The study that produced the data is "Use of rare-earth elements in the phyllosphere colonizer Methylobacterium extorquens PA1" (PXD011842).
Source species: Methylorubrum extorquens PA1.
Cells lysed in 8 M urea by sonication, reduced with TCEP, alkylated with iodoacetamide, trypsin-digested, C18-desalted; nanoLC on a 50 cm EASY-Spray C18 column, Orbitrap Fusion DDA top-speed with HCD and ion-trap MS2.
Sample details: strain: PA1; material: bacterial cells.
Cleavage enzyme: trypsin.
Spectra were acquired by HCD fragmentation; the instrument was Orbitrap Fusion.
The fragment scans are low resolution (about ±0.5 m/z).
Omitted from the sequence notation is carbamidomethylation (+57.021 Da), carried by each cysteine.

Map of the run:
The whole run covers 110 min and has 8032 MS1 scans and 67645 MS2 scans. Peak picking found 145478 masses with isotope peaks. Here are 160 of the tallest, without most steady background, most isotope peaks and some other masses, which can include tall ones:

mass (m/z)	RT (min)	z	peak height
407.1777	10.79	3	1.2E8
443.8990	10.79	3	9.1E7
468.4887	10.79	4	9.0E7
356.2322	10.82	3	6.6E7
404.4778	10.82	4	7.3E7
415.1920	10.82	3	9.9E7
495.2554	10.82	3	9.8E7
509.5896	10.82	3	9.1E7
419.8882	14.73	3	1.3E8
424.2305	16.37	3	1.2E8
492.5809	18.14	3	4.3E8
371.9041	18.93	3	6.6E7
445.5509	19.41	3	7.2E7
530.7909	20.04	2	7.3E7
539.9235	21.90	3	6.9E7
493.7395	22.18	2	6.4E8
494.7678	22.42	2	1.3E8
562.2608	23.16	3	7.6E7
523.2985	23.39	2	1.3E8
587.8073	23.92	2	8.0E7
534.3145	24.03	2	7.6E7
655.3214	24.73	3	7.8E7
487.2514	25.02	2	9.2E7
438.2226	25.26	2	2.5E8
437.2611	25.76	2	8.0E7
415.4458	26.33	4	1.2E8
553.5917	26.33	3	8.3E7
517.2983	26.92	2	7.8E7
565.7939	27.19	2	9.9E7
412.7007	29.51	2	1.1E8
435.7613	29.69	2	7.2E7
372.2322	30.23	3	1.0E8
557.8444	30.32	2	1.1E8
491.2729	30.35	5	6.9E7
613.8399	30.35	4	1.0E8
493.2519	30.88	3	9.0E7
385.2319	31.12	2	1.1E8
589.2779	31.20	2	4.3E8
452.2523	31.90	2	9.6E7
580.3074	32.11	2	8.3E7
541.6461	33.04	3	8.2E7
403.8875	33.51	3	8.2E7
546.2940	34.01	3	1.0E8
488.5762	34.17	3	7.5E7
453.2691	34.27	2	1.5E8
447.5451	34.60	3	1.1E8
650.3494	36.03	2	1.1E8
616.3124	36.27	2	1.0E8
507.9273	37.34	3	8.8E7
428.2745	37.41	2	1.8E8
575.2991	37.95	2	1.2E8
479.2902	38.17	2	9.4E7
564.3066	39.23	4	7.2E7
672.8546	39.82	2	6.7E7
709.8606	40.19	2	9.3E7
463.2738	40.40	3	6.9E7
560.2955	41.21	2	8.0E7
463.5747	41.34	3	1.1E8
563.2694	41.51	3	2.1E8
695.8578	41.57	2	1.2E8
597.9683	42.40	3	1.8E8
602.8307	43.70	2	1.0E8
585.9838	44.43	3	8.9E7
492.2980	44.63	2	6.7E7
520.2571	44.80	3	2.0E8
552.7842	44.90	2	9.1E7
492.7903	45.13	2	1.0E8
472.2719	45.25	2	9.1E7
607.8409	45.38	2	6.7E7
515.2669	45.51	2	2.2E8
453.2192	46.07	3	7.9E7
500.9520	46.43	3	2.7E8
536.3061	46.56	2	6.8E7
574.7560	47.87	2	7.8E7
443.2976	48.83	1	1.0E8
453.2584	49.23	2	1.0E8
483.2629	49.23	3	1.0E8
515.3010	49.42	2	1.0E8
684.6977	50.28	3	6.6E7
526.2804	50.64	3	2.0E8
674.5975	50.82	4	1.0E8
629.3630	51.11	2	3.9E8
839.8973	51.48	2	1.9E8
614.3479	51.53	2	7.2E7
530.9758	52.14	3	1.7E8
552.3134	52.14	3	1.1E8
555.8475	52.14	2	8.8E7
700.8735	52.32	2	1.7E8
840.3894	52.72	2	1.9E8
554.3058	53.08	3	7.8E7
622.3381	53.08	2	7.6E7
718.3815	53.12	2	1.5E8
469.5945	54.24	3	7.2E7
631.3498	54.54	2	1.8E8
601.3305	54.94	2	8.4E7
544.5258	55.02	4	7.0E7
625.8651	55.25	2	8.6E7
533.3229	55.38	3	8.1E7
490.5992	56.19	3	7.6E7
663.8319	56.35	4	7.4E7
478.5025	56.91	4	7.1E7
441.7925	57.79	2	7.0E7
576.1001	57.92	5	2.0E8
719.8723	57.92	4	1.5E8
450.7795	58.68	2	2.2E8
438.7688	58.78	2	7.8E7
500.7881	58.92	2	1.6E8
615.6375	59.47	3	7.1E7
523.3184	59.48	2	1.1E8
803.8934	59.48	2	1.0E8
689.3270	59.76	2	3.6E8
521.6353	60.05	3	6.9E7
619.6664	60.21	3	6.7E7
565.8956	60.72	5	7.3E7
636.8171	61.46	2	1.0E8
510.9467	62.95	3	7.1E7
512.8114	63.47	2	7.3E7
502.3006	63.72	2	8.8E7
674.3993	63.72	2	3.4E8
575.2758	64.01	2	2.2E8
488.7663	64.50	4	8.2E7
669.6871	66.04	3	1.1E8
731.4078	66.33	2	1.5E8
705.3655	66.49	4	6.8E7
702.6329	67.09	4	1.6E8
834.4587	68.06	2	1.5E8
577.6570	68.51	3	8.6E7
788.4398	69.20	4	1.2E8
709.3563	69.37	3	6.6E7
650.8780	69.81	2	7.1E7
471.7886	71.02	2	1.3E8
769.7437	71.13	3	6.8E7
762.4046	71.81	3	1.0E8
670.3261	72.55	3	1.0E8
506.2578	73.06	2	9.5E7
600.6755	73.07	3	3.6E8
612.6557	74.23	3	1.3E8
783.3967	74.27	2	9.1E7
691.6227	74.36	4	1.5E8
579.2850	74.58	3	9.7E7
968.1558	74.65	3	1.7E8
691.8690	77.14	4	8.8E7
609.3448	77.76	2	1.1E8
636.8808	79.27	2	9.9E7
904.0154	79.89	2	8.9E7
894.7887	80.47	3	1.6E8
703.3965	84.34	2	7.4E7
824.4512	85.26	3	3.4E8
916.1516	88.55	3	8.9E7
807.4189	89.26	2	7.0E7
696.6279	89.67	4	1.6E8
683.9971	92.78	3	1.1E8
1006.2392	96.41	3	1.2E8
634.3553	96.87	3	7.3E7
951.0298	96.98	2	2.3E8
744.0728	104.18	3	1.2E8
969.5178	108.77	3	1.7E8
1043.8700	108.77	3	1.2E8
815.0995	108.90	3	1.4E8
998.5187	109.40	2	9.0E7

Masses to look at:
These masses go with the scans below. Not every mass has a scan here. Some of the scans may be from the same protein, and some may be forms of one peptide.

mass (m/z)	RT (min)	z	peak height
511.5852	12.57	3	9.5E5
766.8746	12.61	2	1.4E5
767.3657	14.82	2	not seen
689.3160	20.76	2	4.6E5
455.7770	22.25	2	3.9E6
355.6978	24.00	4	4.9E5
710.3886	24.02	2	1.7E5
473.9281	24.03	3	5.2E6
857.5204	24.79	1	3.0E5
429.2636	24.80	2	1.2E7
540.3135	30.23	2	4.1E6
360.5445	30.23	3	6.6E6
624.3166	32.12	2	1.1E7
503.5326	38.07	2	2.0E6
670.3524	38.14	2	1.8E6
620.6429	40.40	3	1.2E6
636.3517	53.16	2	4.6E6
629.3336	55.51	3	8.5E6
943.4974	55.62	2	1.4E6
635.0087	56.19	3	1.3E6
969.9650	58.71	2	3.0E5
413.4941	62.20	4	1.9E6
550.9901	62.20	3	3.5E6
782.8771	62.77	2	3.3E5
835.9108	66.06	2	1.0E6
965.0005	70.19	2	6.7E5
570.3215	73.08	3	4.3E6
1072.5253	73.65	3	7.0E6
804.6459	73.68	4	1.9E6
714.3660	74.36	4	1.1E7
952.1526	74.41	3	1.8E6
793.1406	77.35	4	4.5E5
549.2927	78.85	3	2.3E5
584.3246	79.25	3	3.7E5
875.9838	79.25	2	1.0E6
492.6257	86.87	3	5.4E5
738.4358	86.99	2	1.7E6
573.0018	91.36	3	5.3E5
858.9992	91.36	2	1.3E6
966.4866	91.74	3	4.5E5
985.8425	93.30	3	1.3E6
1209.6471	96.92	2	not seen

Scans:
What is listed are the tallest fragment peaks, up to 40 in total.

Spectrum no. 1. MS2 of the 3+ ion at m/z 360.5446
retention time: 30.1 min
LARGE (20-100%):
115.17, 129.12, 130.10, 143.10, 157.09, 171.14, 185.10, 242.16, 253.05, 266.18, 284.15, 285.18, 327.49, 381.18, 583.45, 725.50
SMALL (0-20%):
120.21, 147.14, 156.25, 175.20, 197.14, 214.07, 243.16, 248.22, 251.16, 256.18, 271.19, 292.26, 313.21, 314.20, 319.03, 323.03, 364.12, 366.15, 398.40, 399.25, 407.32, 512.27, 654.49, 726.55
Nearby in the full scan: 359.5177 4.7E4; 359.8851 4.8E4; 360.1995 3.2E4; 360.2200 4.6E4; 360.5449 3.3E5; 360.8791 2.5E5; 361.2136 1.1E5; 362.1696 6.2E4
Proposed peptides:
1. LAAVAAAIDHK: 99%
Source protein: propionyl-CoA carboxylase (Mchl_3221, B7KT29, Methylorubrum extorquens)
Assignments:
129.12: y(1)-H2O
147.14: y(1)
157.09: a(2)
185.10: b(2)
256.18: b(3)
266.18: y(2)-H2O
284.15: y(2)
292.26: y(5)++
381.18: y(3)-H2O
399.25: y(3)
512.27: y(4)
583.45: y(5)
654.49: y(6)
725.50: y(7)
726.55: y(7) isotope

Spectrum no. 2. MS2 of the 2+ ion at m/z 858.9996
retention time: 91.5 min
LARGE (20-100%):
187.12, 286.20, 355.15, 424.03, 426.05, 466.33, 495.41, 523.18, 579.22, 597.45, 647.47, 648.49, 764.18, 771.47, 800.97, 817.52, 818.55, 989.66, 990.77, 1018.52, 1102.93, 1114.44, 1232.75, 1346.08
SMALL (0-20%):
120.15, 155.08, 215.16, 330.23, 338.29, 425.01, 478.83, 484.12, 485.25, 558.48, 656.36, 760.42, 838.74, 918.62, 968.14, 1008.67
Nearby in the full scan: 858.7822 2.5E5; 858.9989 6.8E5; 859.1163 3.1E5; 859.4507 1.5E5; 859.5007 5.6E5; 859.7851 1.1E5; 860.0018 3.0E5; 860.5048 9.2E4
Proposed peptides:
1. TIASLEIATGIPLVYR: 99%
Source protein: 2,3-bisphosphoglycerate-dependent phosphoglycerate mutase (gpmA, A9W5P5, Methylorubrum extorquens)
Assignments:
187.12: a(2)
215.16: b(2)
286.20: b(3)
338.29: y(2)
355.15: b(4)-H2O
495.41: y(9)++
597.45: b(6)-H2O
647.47: y(5)
760.42: y(6)
771.47: a(8)
817.52: y(7)
818.55: y(7) isotope
918.62: y(8)
989.66: y(9)
990.77: y(9) isotope

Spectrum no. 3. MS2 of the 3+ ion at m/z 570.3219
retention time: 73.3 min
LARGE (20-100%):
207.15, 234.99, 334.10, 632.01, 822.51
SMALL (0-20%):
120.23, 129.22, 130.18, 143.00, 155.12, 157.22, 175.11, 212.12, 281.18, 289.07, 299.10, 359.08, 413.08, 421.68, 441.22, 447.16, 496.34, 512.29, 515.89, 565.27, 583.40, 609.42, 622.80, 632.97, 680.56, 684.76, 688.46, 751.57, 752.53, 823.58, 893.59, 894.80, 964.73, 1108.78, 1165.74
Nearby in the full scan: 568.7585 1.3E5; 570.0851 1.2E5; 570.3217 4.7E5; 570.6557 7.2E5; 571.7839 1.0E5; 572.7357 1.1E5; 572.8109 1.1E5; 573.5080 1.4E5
Proposed peptides:
1. SFVLPGGSAAAAALHLAR: 99%
Source protein: Corrinoid adenosyltransferase (meaD, Q6TRS3, Methylorubrum extorquens)
Assignments:
120.23: imm. F
157.22: y(1)-H2O
175.11: y(1)
207.15: a(2)
234.99: b(2)
334.10: b(3)
359.08: y(3)
421.68: y(14)+++
496.34: y(4)
583.40: y(13)++ or b(6)-H2O
609.42: y(5)
632.01: y(14)++
680.56: y(6)
688.46: y(15)++
751.57: y(7)
752.53: y(7) isotope
822.51: y(8)
823.58: y(8) isotope
893.59: y(9)
964.73: y(10)
1108.78: y(12)
1165.74: y(13)

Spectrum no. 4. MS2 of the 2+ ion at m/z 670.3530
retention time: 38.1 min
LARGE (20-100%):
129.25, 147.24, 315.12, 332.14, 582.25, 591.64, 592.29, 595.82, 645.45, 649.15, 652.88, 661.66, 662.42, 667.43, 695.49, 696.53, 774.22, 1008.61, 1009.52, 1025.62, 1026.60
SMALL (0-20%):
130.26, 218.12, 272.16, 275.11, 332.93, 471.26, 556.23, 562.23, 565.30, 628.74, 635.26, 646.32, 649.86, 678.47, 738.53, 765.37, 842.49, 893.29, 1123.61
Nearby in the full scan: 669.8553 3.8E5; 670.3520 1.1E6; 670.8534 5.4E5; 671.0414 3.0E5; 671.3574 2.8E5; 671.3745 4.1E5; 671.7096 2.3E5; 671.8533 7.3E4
Proposed peptides:
1. (carb)-DRPAVLPTDGGAK: 55%
2. something unlisted: 45%
Source protein: Cytoplasmic protein (BK022_14780, A0A1S1P308, Methylorubrum extorquens), if the peptide is right
Assignments:
129.25: y(1)-H2O
147.24: y(1)
218.12: y(2)
275.11: y(3)
315.12: b(2)
332.14: y(4)
565.30: b(5)-NH3
582.25: b(5)
591.64: y(12)++
645.45: y(7)
646.32: y(7) isotope
661.66: p-H2O++
678.47: b(6)-NH3
695.49: b(6)
893.29: b(8)
1008.61: b(9)
1025.62: y(11)

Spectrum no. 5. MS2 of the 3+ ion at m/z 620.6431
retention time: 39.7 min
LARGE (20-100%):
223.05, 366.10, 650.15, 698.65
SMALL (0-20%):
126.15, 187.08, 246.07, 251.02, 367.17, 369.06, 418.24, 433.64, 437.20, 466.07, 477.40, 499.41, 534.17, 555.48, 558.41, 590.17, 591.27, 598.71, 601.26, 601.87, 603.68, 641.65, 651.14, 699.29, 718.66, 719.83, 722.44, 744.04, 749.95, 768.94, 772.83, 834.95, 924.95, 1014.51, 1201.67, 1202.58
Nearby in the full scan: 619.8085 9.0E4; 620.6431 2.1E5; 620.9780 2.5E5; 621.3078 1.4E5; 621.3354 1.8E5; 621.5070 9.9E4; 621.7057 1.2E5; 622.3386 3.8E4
Proposed peptides:
1. SYDVPPPGGESLKDTAAR: 90%
Source protein: 2,3-bisphosphoglycerate-dependent phosphoglycerate mutase (gpmA, A9W5P5, Methylorubrum extorquens)
Assignments:
223.05: a(2)
246.07: y(2)
251.02: b(2)
366.10: b(3)
367.17: b(3) isotope
418.24: y(4)
433.64: y(13)+++
437.20: a(4)
466.07: y(14)+++
534.17: a(5)
601.26: y(12)++
650.15: y(13)++
698.65: y(14)++
1201.67: y(12)

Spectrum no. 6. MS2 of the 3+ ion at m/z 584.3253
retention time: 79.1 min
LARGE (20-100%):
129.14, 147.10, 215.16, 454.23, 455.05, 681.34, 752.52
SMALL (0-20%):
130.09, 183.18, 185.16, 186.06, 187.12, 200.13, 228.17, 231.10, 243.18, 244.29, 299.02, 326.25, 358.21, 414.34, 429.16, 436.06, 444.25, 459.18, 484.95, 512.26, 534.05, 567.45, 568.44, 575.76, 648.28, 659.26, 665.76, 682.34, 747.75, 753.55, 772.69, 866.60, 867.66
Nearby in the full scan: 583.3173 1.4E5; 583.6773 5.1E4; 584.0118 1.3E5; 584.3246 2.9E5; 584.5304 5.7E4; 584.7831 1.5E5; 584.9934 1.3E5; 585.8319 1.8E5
Proposed peptides:
1. LETEIDALNANIPPLK: 99%
Source protein: Corrinoid adenosyltransferase (meaD, Q6TRS3, Methylorubrum extorquens)
Assignments:
129.14: y(1)-H2O
147.10: y(1)
215.16: a(2)
243.18: b(2)
326.25: b(3)-H2O
454.23: y(4)
455.05: y(4) isotope
567.45: y(5)
681.34: y(6)
752.52: y(7)
866.60: y(8)

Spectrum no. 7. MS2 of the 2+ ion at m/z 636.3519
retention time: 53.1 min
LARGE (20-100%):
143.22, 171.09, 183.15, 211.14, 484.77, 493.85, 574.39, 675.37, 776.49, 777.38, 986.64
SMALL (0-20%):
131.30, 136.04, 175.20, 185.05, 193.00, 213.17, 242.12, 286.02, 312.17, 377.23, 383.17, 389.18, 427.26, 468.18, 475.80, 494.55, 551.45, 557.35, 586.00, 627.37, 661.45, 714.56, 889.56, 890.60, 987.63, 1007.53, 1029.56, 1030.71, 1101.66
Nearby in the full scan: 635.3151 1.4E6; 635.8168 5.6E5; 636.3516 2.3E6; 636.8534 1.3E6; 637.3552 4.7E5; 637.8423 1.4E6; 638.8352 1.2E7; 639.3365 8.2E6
Proposed peptides:
1. GLDPITTGQLTR: 99%
Source protein: Cytoplasmic protein (BK022_14780, A0A1S1P308, Methylorubrum extorquens)
Assignments:
143.22: a(2)
171.09: b(2)
175.20: y(1)
286.02: b(3)
383.17: b(4)
389.18: y(3)
484.77: y(9)-H2O++
493.85: y(9)++
551.45: y(10)++
557.35: y(5)-NH3
574.39: y(5)
627.37: p-H2O++
675.37: y(6)
776.49: y(7)
777.38: y(7) isotope
889.56: y(8)
890.60: y(8) isotope
986.64: y(9)
987.63: y(9) isotope
1101.66: y(10)

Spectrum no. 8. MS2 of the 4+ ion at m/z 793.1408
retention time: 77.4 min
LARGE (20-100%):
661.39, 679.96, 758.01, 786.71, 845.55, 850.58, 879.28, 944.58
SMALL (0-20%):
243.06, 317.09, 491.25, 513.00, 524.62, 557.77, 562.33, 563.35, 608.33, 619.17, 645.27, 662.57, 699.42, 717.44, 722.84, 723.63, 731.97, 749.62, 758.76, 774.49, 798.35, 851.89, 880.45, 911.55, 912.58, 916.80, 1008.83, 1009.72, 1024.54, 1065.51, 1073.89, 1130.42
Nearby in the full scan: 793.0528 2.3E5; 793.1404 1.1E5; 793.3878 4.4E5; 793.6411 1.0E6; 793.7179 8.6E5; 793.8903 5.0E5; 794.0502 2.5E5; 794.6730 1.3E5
Proposed peptides:
1. AQHTCSLILEEMGQGGLETIRNEALNER: 90%
Source protein: 2,3-bisphosphoglycerate-dependent phosphoglycerate mutase (gpmA, A9W5P5, Methylorubrum extorquens)
Assignments:
513.00: b(9)++
524.62: y(14)+++
557.77: y(9)++
608.33: y(10)++
758.01: y(13)++
786.71: y(14)++
798.35: b(7)
845.55: y(7)
850.58: y(15)++
879.28: y(16)++
911.55: b(8) or y(24)+++
944.58: y(17)++
1008.83: y(18)++
1024.54: b(9)
1073.89: y(19)++
1130.42: y(20)++

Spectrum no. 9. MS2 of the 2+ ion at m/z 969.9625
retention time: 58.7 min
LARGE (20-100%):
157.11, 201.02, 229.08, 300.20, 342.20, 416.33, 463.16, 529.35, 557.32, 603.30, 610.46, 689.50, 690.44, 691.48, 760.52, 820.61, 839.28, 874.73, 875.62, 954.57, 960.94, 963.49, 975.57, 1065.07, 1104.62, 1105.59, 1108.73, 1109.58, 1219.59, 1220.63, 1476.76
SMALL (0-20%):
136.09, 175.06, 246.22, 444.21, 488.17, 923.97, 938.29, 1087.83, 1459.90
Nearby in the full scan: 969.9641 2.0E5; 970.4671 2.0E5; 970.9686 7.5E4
Proposed peptides:
1. VEAYGTVDETNACIGLAR: 99%
Source protein: Corrinoid adenosyltransferase (meaD, Q6TRS3, Methylorubrum extorquens)
Assignments:
136.09: imm. Y
157.11: y(1)-H2O
175.06: y(1)
201.02: a(2)
229.08: b(2)
246.22: y(2)
300.20: b(3)
342.20: y(3)-NH3
416.33: y(4)
463.16: b(4)
488.17: y(9)++
529.35: y(5)
603.30: b(6)-H2O
610.46: y(11)++
689.50: y(6)
760.52: y(7)
820.61: y(15)++
960.94: p-H2O++
975.57: y(9)
1104.62: y(10)
1219.59: y(11)
1220.63: y(11) isotope
1476.76: y(14)

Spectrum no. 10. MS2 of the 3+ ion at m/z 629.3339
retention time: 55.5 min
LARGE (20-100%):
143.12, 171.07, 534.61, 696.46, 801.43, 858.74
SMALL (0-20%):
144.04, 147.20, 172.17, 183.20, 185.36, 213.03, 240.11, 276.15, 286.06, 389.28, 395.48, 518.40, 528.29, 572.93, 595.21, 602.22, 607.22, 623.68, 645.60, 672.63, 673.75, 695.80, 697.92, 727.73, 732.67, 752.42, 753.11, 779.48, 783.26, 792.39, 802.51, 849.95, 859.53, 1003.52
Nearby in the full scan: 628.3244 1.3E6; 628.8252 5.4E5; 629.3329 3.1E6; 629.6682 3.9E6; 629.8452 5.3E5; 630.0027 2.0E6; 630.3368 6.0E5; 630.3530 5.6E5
Relative to scan 7, the neutral mass is about 614.29 Da heavier. The peaks in common include that scan's b(2) and b(3). Moved by the same mass, divided by the ion's charge: that scan's y(3) to 1003.52 (y(8) here), y(9)++ to 801.43 (y(14)++ here), y(10)++ to 858.74 (y(15)++ here).
Proposed peptides:
1. GLDPITTGQLTRDEIEK: 99%
Source protein: Cytoplasmic protein (BK022_14780, A0A1S1P308, Methylorubrum extorquens)
Assignments:
143.12: a(2)
147.20: y(1)
171.07: b(2)
276.15: y(2)
286.06: b(3)
389.28: y(3)
518.40: y(4)
534.61: y(14)+++
645.60: y(11)++
695.80: y(12)++
752.42: y(13)++
801.43: y(14)++
858.74: y(15)++
1003.52: y(8)

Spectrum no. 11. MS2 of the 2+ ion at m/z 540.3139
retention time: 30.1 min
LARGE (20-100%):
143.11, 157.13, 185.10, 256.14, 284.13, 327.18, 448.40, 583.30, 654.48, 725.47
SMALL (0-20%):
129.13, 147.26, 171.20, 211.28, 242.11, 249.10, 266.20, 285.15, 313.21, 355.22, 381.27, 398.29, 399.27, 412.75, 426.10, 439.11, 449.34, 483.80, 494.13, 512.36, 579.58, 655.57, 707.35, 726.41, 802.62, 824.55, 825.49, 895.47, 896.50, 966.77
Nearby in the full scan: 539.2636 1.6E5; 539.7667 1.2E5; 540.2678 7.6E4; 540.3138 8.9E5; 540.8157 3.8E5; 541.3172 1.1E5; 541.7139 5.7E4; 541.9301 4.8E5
Same neutral mass as scan 1, in a different charge state and at about the same time. Recurring here: scan 1's b(2), b(3), y(1), y(2), y(4), y(5), y(6) and y(7).
Proposed peptides:
1. LAAVAAAIDHK: 99%
Source protein: propionyl-CoA carboxylase (Mchl_3221, B7KT29, Methylorubrum extorquens)
Assignments:
129.13: y(1)-H2O
147.26: y(1)
157.13: a(2)
185.10: b(2)
256.14: b(3)
266.20: y(2)-H2O
284.13: y(2)
327.18: a(4)
355.22: b(4)
381.27: y(3)-H2O
398.29: a(5)
412.75: y(8)++
448.40: y(9)++
483.80: y(10)++
494.13: y(4)-H2O
512.36: y(4)
583.30: y(5)
654.48: y(6)
655.57: y(6) isotope
707.35: y(7)-H2O
725.47: y(7)
726.41: y(7) isotope
824.55: y(8)
825.49: y(8) isotope
895.47: y(9)
896.50: y(9) isotope

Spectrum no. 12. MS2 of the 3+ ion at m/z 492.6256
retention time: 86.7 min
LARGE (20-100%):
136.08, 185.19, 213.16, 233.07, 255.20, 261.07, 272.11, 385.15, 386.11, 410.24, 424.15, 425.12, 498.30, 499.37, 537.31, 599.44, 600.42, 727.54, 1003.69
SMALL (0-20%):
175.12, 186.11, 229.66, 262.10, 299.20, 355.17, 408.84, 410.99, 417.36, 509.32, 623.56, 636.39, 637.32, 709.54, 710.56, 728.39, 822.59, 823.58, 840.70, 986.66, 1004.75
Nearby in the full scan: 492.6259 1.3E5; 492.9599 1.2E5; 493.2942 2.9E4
Proposed peptides:
1. VLPYYIQTILPR: 99%
Source protein: 2,3-bisphosphoglycerate-dependent phosphoglycerate mutase (gpmA, A9W5P5, Methylorubrum extorquens)
Assignments:
136.08: imm. Y
175.12: y(1)
185.19: a(2)
213.16: b(2)
272.11: y(2)
355.17: y(6)-H2O++
385.15: y(3)
498.30: y(4)
537.31: b(9)-H2O++
599.44: y(5)
600.42: y(5) isotope
623.56: y(10)-H2O++
636.39: b(5)
727.54: y(6)
728.39: y(6) isotope
840.70: y(7)
1003.69: y(8)
1004.75: y(8) isotope

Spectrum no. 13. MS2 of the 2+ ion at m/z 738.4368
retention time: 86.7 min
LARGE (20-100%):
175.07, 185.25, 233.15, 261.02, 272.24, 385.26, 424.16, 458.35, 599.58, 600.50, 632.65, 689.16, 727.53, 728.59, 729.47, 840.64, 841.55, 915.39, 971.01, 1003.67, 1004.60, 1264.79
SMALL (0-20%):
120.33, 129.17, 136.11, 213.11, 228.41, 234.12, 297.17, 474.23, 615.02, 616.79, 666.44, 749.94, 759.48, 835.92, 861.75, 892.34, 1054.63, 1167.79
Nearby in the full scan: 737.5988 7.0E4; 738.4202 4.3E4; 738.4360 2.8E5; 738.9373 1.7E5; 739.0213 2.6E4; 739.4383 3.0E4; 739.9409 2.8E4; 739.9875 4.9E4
The same neutral mass as scan 12, at another charge and at about the same time. The peaks in common include scan 12's b(2), y(1), y(2), y(3), y(5), y(6), y(7) and y(8).
Proposed peptides:
1. VLPYYIQTILPR: 99%
Source protein: 2,3-bisphosphoglycerate-dependent phosphoglycerate mutase (gpmA, A9W5P5, Methylorubrum extorquens)
Assignments:
136.11: imm. Y
175.07: y(1)
185.25: a(2)
213.11: b(2)
272.24: y(2)
385.26: y(3)
599.58: y(5)
600.50: y(5) isotope
632.65: y(10)++
689.16: y(11)++
727.53: y(6)
728.59: y(6) isotope
840.64: y(7)
841.55: y(7) isotope
1003.67: y(8)

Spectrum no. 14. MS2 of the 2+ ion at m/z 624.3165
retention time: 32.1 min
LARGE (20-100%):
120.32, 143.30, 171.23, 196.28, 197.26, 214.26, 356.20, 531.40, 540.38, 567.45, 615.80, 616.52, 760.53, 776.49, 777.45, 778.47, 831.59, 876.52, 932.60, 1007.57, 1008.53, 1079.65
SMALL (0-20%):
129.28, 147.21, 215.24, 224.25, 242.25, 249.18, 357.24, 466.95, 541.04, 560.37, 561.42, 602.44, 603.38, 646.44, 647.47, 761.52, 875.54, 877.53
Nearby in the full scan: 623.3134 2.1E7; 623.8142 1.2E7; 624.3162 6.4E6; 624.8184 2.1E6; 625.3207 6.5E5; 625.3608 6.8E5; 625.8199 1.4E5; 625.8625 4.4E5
Proposed peptides:
1. QIMVSEGQEVK: 98%
Source protein: propionyl-CoA carboxylase (Mchl_3221, B7KT29, Methylorubrum extorquens)
Assignments:
147.21: y(1)
214.26: a(2)
224.25: b(2)-H2O
242.25: b(2)
356.20: b(3)-NH3
560.37: y(5)
615.80: p-H2O++
776.49: y(7)
875.54: y(8)

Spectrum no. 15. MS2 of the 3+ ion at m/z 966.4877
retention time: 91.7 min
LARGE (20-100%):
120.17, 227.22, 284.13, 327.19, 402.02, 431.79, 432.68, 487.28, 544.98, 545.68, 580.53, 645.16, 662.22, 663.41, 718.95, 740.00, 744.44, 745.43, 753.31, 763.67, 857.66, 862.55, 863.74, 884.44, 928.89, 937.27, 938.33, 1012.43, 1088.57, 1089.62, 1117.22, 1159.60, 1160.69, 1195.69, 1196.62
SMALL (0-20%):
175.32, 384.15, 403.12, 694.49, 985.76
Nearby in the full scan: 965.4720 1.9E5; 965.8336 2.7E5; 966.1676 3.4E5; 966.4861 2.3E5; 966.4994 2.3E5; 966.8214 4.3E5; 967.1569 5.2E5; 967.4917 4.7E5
Proposed peptides:
1. (carb)-LSTGFIKEEFPEGFIAPEPEGPVAHR: 35%
2. something unlisted: 65%
Source protein: propionyl-CoA carboxylase (Mchl_3221, B7KT29, Methylorubrum extorquens), if the peptide is right
Assignments:
120.17: imm. F
175.32: y(1)
327.19: b(3)-H2O
384.15: b(4)-H2O
402.02: b(4)
431.79: y(8)++
544.98: y(10)++
580.53: y(11)++
662.22: b(6)
740.00: b(13)++
862.55: y(8)
863.74: y(8) isotope
1088.57: y(10)
1089.62: y(10) isotope
1159.60: y(11)
1160.69: y(11) isotope
1195.69: b(10)
1196.62: b(10) isotope

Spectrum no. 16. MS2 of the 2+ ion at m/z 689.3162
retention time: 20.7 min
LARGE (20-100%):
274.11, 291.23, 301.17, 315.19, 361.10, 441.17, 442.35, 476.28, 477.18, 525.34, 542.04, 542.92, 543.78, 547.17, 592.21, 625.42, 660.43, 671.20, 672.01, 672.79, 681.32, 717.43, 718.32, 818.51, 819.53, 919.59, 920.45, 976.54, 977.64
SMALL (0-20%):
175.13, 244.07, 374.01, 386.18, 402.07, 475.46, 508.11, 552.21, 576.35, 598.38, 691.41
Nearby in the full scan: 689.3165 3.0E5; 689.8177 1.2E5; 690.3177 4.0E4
Proposed peptides:
1. TGDQGTTGLAN(deam)GER: 98%
Source protein: Corrinoid adenosyltransferase (meaD, Q6TRS3, Methylorubrum extorquens)
Assignments:
175.13: y(1)
274.11: b(3)
361.10: y(3)
441.17: b(5)-H2O
476.28: y(4)
477.18: y(4) isotope
547.17: y(5)
660.43: y(6)
717.43: y(7)
818.51: y(8)
819.53: y(8) isotope
919.59: y(9)
920.45: y(9) isotope
976.54: y(10)

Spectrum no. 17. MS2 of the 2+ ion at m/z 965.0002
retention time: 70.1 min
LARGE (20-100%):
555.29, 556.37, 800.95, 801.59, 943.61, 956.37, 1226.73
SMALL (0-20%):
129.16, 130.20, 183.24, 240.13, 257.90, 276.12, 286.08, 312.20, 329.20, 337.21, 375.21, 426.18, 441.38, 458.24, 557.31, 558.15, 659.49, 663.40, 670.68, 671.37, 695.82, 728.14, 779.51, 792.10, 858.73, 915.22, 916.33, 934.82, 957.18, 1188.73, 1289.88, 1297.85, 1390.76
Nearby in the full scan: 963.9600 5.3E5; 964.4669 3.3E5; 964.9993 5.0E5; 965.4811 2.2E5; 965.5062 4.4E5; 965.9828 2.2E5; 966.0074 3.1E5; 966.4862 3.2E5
Relative to scan 10, this peptide measures about 43.01 Da heavier. Recurring here: that scan's y(2), y(12)++, y(14)++ and y(15)++. Shifted by that mass: that scan's b(3) to 329.20.
Proposed peptides:
1. (carb)-GLDPITTGQLTRDEIEK: 80%
2. something unlisted: 20%
Source protein: Cytoplasmic protein (BK022_14780, A0A1S1P308, Methylorubrum extorquens), if the peptide is right
Assignments:
129.16: y(1)-H2O
130.20: y(1)-NH3
276.12: y(2)
312.20: b(3)-NH3
329.20: b(3)
426.18: b(4)
695.82: y(12)++
792.10: y(14)-H2O++
800.95: y(14)++
858.73: y(15)++
915.22: y(16)++
956.37: p-H2O++
1188.73: y(10)
1289.88: y(11)
1390.76: y(12)

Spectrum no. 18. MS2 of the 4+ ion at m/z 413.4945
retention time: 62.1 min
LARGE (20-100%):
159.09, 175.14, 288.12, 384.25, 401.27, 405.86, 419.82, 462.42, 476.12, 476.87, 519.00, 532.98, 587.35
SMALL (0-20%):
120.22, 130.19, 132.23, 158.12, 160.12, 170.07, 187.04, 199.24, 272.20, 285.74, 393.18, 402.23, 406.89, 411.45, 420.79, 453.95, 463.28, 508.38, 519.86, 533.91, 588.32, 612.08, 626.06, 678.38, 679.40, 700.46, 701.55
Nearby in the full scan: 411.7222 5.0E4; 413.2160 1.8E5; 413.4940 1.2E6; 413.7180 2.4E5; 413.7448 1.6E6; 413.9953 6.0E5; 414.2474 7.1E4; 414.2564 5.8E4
Proposed peptides:
1. RQDRPNAILWLIR: 99%
Source protein: Cytoplasmic protein (BK022_14780, A0A1S1P308, Methylorubrum extorquens)
Assignments:
158.12: y(1)-NH3
159.09: imm. W
175.14: y(1)
288.12: y(2)
384.25: b(6)++
401.27: y(3)
402.23: y(3) isotope
419.82: b(7)++
476.12: b(8)++
532.98: b(9)++
587.35: y(4)
588.32: y(4) isotope
626.06: b(10)++
700.46: y(5)

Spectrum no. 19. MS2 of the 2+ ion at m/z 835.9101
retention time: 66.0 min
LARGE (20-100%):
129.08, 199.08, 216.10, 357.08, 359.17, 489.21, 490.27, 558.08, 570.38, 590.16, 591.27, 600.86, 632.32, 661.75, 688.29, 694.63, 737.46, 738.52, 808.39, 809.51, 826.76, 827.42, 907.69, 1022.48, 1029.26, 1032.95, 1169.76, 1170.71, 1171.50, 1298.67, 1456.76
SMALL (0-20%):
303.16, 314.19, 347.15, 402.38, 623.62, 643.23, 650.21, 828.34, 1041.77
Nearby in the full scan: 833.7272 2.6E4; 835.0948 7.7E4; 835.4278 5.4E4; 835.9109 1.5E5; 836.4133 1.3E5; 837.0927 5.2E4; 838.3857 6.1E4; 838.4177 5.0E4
Proposed peptides:
1. SQGTQFDVAFTSNLR: 99%
Source protein: 2,3-bisphosphoglycerate-dependent phosphoglycerate mutase (gpmA, A9W5P5, Methylorubrum extorquens)
Assignments:
199.08: b(2)-NH3
216.10: b(2)
357.08: b(4)-NH3
402.38: y(3)
489.21: y(4)
590.16: y(5)
632.32: b(6)-NH3
737.46: y(6)
738.52: y(6) isotope
808.39: y(7)
809.51: y(7) isotope
826.76: p-H2O++
907.69: y(8)
1022.48: y(9)
1169.76: y(10)

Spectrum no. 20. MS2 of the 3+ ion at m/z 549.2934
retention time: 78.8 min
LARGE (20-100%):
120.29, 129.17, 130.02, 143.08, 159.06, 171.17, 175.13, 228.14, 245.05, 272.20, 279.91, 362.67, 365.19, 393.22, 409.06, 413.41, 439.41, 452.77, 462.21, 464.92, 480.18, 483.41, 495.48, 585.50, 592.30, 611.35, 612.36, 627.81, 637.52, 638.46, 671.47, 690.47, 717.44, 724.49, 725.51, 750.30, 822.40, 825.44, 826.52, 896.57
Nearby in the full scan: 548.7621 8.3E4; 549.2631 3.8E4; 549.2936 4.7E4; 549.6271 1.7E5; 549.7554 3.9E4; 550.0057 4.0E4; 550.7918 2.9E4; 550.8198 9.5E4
Proposed peptides:
1. (fo)-HNIPFLATLMAHPR: 70%
2. something unlisted: 30%
Source protein: propionyl-CoA carboxylase (Mchl_3221, B7KT29, Methylorubrum extorquens), if the peptide is right
Assignments:
120.29: imm. F
175.13: y(1)
272.20: y(2)
365.19: a(3)
393.22: b(3)
409.06: y(3)
413.41: y(7)++
452.77: b(8)-H2O++
462.21: b(8)++ or y(4)-H2O
480.18: y(4)
611.35: y(5)
627.81: y(11)++
637.52: b(5)
638.46: b(5) isotope
724.49: y(6)
725.51: y(6) isotope
750.30: b(6)
825.44: y(7)
826.52: y(7) isotope
896.57: y(8)

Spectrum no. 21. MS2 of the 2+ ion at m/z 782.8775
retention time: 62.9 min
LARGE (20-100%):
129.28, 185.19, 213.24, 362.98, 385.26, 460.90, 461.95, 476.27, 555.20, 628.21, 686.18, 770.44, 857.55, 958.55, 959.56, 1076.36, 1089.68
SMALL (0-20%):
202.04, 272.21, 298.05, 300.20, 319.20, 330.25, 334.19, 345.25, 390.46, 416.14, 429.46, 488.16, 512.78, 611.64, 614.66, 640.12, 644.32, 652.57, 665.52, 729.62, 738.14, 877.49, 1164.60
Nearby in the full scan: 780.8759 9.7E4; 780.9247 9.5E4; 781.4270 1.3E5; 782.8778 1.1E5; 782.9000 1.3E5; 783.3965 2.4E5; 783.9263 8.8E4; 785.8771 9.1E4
Proposed peptides:
1. SDCLMTSPLVAASGR: 99%
Source protein: Transcriptional regulator, Crp/Fnr family (Mchl_5361, B7KWP4, Methylorubrum extorquens)
Assignments:
185.19: b(2)-H2O
319.20: y(3)
345.25: b(3)-H2O
362.98: b(3)
390.46: y(4)
429.46: y(9)++
476.27: b(4)
770.44: y(8)
857.55: y(9)
958.55: y(10)
959.56: y(10) isotope
1089.68: y(11)

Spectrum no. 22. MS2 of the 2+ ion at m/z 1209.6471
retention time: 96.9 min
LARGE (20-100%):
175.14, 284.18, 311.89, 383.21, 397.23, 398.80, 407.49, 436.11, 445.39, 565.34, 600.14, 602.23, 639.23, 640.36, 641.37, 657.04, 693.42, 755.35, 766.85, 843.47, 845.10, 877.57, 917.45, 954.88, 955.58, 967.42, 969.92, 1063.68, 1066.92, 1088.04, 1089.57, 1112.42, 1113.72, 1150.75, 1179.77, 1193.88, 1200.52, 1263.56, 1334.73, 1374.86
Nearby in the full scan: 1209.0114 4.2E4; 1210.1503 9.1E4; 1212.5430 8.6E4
Proposed peptides:
1. LVVALSGVESEAISGEALQYLNR: 99%
Source protein: Corrinoid adenosyltransferase (meaD, Q6TRS3, Methylorubrum extorquens)
Assignments:
175.14: y(1)
284.18: a(3)
383.21: b(4)
565.34: y(4)
640.36: b(7)
641.37: b(7) isotope
693.42: y(5)
766.85: y(14)-H2O++
877.57: y(7)
955.58: b(10)
1063.68: y(9)
1150.75: y(10)
1200.52: p-H2O++
1263.56: y(11)
1334.73: y(12)

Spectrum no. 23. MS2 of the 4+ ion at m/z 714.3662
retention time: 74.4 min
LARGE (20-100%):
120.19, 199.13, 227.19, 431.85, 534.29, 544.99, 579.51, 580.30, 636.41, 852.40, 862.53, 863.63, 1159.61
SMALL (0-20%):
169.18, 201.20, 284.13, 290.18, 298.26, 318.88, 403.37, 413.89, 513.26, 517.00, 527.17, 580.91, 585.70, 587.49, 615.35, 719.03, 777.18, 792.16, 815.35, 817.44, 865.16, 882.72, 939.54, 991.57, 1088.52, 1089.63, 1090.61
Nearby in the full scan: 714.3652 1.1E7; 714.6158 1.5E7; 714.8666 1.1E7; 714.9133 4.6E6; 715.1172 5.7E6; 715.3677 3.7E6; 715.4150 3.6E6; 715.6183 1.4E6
Proposed peptides:
1. LSTGFIKEEFPEGFIAPEPEGPVAHR: 90%
Source protein: propionyl-CoA carboxylase (Mchl_3221, B7KT29, Methylorubrum extorquens)
Assignments:
120.19: imm. F
201.20: b(2)
284.13: b(3)-H2O
290.18: y(5)++
318.88: y(6)++
431.85: y(8)++
544.99: y(10)++
579.51: y(5)
580.30: y(11)++
636.41: y(6)
792.16: b(14)++
862.53: y(8)
863.63: y(8) isotope
991.57: y(9)
1088.52: y(10)
1089.63: y(10) isotope
1159.61: y(11)

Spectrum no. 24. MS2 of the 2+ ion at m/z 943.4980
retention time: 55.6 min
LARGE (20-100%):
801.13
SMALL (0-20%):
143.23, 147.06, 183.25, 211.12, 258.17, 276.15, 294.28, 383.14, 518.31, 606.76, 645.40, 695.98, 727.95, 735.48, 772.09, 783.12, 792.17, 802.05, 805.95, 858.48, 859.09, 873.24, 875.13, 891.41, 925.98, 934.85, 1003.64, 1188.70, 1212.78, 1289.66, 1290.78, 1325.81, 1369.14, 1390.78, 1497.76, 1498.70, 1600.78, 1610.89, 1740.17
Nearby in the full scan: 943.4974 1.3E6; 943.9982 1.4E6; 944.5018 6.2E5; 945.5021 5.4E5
Same neutral mass as scan 10, at another charge and at about the same time. Shared peaks include that scan's y(1), y(2), y(4), y(8), y(11)++, y(12)++ and y(14)++.
Proposed peptides:
1. GLDPITTGQLTRDEIEK: 99%
Source protein: Cytoplasmic protein (BK022_14780, A0A1S1P308, Methylorubrum extorquens)
Assignments:
143.23: a(2)
147.06: y(1)
276.15: y(2)
383.14: b(4)
518.31: y(4)
645.40: y(11)++
695.98: y(12)++
792.17: y(14)-H2O++
801.13: y(14)++
1003.64: y(8)
1188.70: y(10)
1289.66: y(11)
1290.78: y(11) isotope
1390.78: y(12)
1497.76: b(14)
1600.78: y(14)
1610.89: b(15)

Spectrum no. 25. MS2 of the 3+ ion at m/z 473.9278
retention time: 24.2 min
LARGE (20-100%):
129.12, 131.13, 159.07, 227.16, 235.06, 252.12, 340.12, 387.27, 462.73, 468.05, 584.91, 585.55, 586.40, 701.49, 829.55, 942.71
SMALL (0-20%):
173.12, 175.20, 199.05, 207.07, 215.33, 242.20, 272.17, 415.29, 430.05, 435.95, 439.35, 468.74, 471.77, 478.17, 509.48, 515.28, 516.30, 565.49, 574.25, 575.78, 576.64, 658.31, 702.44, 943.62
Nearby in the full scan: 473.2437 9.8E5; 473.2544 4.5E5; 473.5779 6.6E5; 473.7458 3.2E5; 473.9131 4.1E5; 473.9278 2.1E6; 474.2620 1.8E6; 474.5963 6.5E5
Proposed peptides:
1. NHPELKDAQVIR: 99%
Source protein: Cytoplasmic protein (BK022_14780, A0A1S1P308, Methylorubrum extorquens)
Assignments:
175.20: y(1) or b(3)++
252.12: b(2)
387.27: y(3)
415.29: y(7)++
435.95: y(11)+++
468.05: p-H2O+++
471.77: y(8)++
478.17: b(4)
515.28: y(4)
574.25: b(5)-NH3
584.91: y(10)++
586.40: y(5)
701.49: y(6)
702.44: y(6) isotope
829.55: y(7)
942.71: y(8)
943.62: y(8) isotope

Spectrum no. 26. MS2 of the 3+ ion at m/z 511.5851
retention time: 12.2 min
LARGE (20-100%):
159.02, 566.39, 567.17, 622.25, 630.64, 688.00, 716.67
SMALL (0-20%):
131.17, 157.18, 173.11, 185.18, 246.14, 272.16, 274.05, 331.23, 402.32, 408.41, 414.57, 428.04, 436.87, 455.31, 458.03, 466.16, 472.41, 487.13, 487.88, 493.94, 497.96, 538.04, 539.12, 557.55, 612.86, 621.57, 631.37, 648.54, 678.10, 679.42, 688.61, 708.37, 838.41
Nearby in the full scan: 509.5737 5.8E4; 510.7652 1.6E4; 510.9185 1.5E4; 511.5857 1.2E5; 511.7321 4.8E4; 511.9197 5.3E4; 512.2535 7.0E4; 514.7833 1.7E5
Proposed peptides:
1. TGDQGTTGLANGERR: 99%
Source protein: Corrinoid adenosyltransferase (meaD, Q6TRS3, Methylorubrum extorquens)
Assignments:
131.17: a(2)
159.02: b(2)
246.14: a(3)
274.05: b(3)
402.32: b(4)
408.41: y(7)++
436.87: y(8)++
487.13: y(9)++
538.04: y(10)++
566.39: y(11)++
630.64: y(12)++
631.37: y(5)
688.00: y(13)++
716.67: y(14)++

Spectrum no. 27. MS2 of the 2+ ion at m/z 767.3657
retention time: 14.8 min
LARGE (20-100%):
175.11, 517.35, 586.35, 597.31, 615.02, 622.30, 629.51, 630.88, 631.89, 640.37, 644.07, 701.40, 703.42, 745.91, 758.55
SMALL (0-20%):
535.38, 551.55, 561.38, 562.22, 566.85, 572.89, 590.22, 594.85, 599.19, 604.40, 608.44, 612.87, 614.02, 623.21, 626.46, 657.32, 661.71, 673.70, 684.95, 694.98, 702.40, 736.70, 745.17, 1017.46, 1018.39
Proposed peptides:
1. TGDQGTTGLAN(deam)GERR: 30%
2. something unlisted: 70%
Source protein: Corrinoid adenosyltransferase (meaD, Q6TRS3, Methylorubrum extorquens), if the peptide is right
Assignments:
175.11: y(1)
517.35: y(4)
566.85: y(11)++
630.88: y(12)++
701.40: b(8)-NH3
702.40: b(8)-NH3 isotope
703.42: y(6)
758.55: p-H2O++
1017.46: b(11)
1018.39: b(11) isotope

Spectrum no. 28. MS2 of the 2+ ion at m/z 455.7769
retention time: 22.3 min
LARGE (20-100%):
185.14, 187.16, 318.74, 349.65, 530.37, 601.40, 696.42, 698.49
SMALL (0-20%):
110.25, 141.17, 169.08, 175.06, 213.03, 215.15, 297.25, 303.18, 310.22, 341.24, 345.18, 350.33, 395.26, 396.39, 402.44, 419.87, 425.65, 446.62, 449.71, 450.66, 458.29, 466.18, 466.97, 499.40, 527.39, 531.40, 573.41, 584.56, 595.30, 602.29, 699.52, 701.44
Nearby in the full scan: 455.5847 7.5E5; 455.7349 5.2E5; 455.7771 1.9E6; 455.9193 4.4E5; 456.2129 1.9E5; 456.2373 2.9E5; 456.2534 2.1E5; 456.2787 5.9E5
Proposed peptides:
1. IVPAQVQR: 99%
Source protein: Corrinoid adenosyltransferase (meaD, Q6TRS3, Methylorubrum extorquens)
Assignments:
175.06: y(1)
185.14: a(2)
303.18: y(2)
310.22: b(3)
349.65: y(6)++
402.44: y(3)
530.37: y(4)
531.40: y(4) isotope
601.40: y(5)
602.29: y(5) isotope
698.49: y(6)
699.52: y(6) isotope

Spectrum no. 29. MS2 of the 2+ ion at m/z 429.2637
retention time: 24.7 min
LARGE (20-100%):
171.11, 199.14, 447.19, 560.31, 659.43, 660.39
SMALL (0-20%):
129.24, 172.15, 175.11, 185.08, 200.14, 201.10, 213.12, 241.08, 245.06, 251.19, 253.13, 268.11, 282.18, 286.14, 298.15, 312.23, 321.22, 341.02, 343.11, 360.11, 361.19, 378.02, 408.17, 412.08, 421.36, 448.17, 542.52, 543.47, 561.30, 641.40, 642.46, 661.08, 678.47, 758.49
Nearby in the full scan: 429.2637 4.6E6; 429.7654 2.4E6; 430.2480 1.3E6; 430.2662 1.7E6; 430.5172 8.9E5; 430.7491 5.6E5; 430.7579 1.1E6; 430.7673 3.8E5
Proposed peptides:
1. VVVLSGQR: 99%
Source protein: propionyl-CoA carboxylase (Mchl_3221, B7KT29, Methylorubrum extorquens)
Assignments:
171.11: a(2)
175.11: y(1)
199.14: b(2)
286.14: y(2)-NH3
298.15: b(3)
343.11: y(3)-NH3
360.11: y(3)
361.19: y(3) isotope
447.19: y(4)
448.17: y(4) isotope
560.31: y(5)
561.30: y(5) isotope
641.40: y(6)-H2O
659.43: y(6)
660.39: y(6) isotope
758.49: y(7)

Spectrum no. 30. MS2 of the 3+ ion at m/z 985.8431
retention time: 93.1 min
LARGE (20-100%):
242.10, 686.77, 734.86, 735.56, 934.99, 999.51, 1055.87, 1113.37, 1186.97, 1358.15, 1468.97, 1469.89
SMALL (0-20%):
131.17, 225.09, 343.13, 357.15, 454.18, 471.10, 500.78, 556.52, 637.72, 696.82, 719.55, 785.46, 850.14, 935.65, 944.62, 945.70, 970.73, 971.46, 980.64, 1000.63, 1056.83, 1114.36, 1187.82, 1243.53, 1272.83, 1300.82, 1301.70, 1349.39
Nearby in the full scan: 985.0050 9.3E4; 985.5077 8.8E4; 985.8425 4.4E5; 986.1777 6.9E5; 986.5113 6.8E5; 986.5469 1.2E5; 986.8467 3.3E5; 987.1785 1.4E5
Proposed peptides:
1. IQNDLFDLGADLATPPSDKPLGYEPLR: 99%
Source protein: Corrinoid adenosyltransferase (meaD, Q6TRS3, Methylorubrum extorquens)
Assignments:
242.10: b(2)
556.52: a(5)
686.77: y(12)++
734.86: y(13)++ or y(6)
785.46: y(14)++
934.99: y(17)++
944.62: y(8)
970.73: y(18)++
999.51: y(19)++
1055.87: y(20)++
1113.37: y(21)++
1186.97: y(22)++
1243.53: y(23)++
1300.82: y(24)++
1358.15: y(25)++
1468.97: y(13)
1469.89: b(14)-H2O

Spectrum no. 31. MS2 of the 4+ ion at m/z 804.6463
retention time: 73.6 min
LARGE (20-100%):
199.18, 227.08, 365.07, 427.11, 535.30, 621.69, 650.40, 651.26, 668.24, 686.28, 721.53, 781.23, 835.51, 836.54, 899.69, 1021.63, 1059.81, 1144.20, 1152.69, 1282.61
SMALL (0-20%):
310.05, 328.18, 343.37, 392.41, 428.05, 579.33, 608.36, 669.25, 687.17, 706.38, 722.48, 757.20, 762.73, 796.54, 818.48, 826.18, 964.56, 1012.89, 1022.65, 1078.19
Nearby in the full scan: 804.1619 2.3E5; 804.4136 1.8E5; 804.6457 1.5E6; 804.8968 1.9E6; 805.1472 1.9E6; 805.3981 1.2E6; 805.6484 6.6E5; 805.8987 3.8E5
Proposed peptides:
1. LLPTEVSTAPAAAEREEEEEDLNADAVFAK: 90%
Source protein: Cytoplasmic protein (BK022_14780, A0A1S1P308, Methylorubrum extorquens)
Assignments:
199.18: a(2)
227.08: b(2)
365.07: y(3)
535.30: y(5)
650.40: y(6)
651.26: y(6) isotope
721.53: y(7)
722.48: y(7) isotope
818.48: y(8)-NH3
826.18: y(23)+++
835.51: y(8)
836.54: y(8) isotope
1012.89: b(19)++
1152.69: y(21)++

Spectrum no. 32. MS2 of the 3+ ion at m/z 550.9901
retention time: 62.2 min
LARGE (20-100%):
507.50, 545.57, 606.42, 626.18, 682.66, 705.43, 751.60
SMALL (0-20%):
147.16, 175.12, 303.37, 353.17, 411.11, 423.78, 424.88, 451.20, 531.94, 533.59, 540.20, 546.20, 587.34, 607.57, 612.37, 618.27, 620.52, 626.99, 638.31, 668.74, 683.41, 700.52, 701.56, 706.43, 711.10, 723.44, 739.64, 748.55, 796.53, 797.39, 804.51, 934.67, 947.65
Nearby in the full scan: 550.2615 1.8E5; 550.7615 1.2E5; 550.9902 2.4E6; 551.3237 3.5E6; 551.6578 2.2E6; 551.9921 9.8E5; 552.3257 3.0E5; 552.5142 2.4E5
Same neutral mass as scan 18, in a different charge state and at about the same time. Recurring here: scan 18's y(1), y(4) and y(5).
Proposed peptides:
1. RQDRPNAILWLIR: 98%
Source protein: Cytoplasmic protein (BK022_14780, A0A1S1P308, Methylorubrum extorquens)
Assignments:
175.12: y(1)
587.34: y(4)
626.18: b(10)++ or y(10)++
682.66: b(11)++
683.41: y(5)-NH3
700.52: y(5)
796.53: y(6)-NH3

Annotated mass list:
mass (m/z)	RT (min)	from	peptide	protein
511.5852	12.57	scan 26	TGDQGTTGLANGERR	meaD
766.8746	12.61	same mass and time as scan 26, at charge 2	TGDQGTTGLANGERR	meaD
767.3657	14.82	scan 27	TGDQGTTGLAN(deam)GERR (only a guess)	meaD, if the peptide is right
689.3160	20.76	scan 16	TGDQGTTGLAN(deam)GER	meaD
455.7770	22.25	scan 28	IVPAQVQR	meaD
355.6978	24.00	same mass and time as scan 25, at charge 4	NHPELKDAQVIR	Cytoplasmic protein (A0A1S1P308)
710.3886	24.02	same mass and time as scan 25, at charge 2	NHPELKDAQVIR	Cytoplasmic protein (A0A1S1P308)
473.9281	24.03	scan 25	NHPELKDAQVIR	Cytoplasmic protein (A0A1S1P308)
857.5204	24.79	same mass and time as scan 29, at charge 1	VVVLSGQR	propionyl-CoA carboxylase (B7KT29)
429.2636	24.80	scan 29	VVVLSGQR	propionyl-CoA carboxylase (B7KT29)
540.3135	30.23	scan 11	LAAVAAAIDHK	propionyl-CoA carboxylase (B7KT29)
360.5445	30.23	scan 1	LAAVAAAIDHK	propionyl-CoA carboxylase (B7KT29)
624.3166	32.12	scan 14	QIMVSEGQEVK	propionyl-CoA carboxylase (B7KT29)
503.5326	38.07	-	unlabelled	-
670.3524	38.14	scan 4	(carb)-DRPAVLPTDGGAK (uncertain)	Cytoplasmic protein (A0A1S1P308), if the peptide is right
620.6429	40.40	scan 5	SYDVPPPGGESLKDTAAR	gpmA
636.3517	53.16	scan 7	GLDPITTGQLTR	Cytoplasmic protein (A0A1S1P308)
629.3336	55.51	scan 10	GLDPITTGQLTRDEIEK	Cytoplasmic protein (A0A1S1P308)
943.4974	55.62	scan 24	GLDPITTGQLTRDEIEK	Cytoplasmic protein (A0A1S1P308)
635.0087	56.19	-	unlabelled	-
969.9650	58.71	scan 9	VEAYGTVDETNACIGLAR	meaD
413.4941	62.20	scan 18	RQDRPNAILWLIR	Cytoplasmic protein (A0A1S1P308)
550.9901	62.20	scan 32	RQDRPNAILWLIR	Cytoplasmic protein (A0A1S1P308)
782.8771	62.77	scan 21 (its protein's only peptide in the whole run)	SDCLMTSPLVAASGR	Transcriptional regulator, Crp/Fnr family (B7KWP4) (rests on one peptide)
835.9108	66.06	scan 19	SQGTQFDVAFTSNLR	gpmA
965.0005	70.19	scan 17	(carb)-GLDPITTGQLTRDEIEK (uncertain)	Cytoplasmic protein (A0A1S1P308), if the peptide is right
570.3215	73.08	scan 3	SFVLPGGSAAAAALHLAR	meaD
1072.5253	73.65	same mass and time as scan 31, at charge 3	LLPTEVSTAPAAAEREEEEEDLNADAVFAK	Cytoplasmic protein (A0A1S1P308)
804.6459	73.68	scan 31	LLPTEVSTAPAAAEREEEEEDLNADAVFAK	Cytoplasmic protein (A0A1S1P308)
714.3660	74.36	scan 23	LSTGFIKEEFPEGFIAPEPEGPVAHR	propionyl-CoA carboxylase (B7KT29)
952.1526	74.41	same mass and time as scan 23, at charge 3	LSTGFIKEEFPEGFIAPEPEGPVAHR	propionyl-CoA carboxylase (B7KT29)
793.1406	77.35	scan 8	AQHTCSLILEEMGQGGLETIRNEALNER	gpmA
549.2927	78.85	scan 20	(fo)-HNIPFLATLMAHPR (uncertain)	propionyl-CoA carboxylase (B7KT29), if the peptide is right
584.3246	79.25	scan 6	LETEIDALNANIPPLK	meaD
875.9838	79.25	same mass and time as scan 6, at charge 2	LETEIDALNANIPPLK	meaD
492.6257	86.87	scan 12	VLPYYIQTILPR	gpmA
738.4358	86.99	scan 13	VLPYYIQTILPR	gpmA
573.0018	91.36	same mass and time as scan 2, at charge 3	TIASLEIATGIPLVYR	gpmA
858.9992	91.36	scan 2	TIASLEIATGIPLVYR	gpmA
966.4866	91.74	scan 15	(carb)-LSTGFIKEEFPEGFIAPEPEGPVAHR (only a guess)	propionyl-CoA carboxylase (B7KT29), if the peptide is right
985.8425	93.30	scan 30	IQNDLFDLGADLATPPSDKPLGYEPLR	meaD
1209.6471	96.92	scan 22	LVVALSGVESEAISGEALQYLNR	meaD

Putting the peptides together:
- Scans 1, 11, 14, 23 and 29: 4 peptides of propionyl-CoA carboxylase (Mchl_3221, B7KT29, Methylorubrum extorquens). These scans cover residues 441-477, 502-509 and 611-621 of its 667 residues. Scans 15 and 20 may belong here too.
- Scans 2, 5, 8, 12, 13 and 19: 5 peptides of 2,3-bisphosphoglycerate-dependent phosphoglycerate mutase (gpmA, A9W5P5, Methylorubrum extorquens). These scans cover residues 46-60, 62-89, 117-146 and 176-191 of its 212 residues.
- Scans 3, 6, 9, 16, 22, 26, 28 and 30: 8 peptides of Corrinoid adenosyltransferase (meaD, Q6TRS3, Methylorubrum extorquens). These scans cover residues 11-25, 32-49, 63-131 and 140-162 of its 190 residues. Scan 27 may belong here too.
- Scans 7, 10, 18, 24, 25, 31 and 32: 5 peptides of Cytoplasmic protein (BK022_14780, A0A1S1P308, Methylorubrum extorquens). These scans cover residues 51-67, 103-127 and 189-218 of its 232 residues. Scans 4 and 17 may belong here too.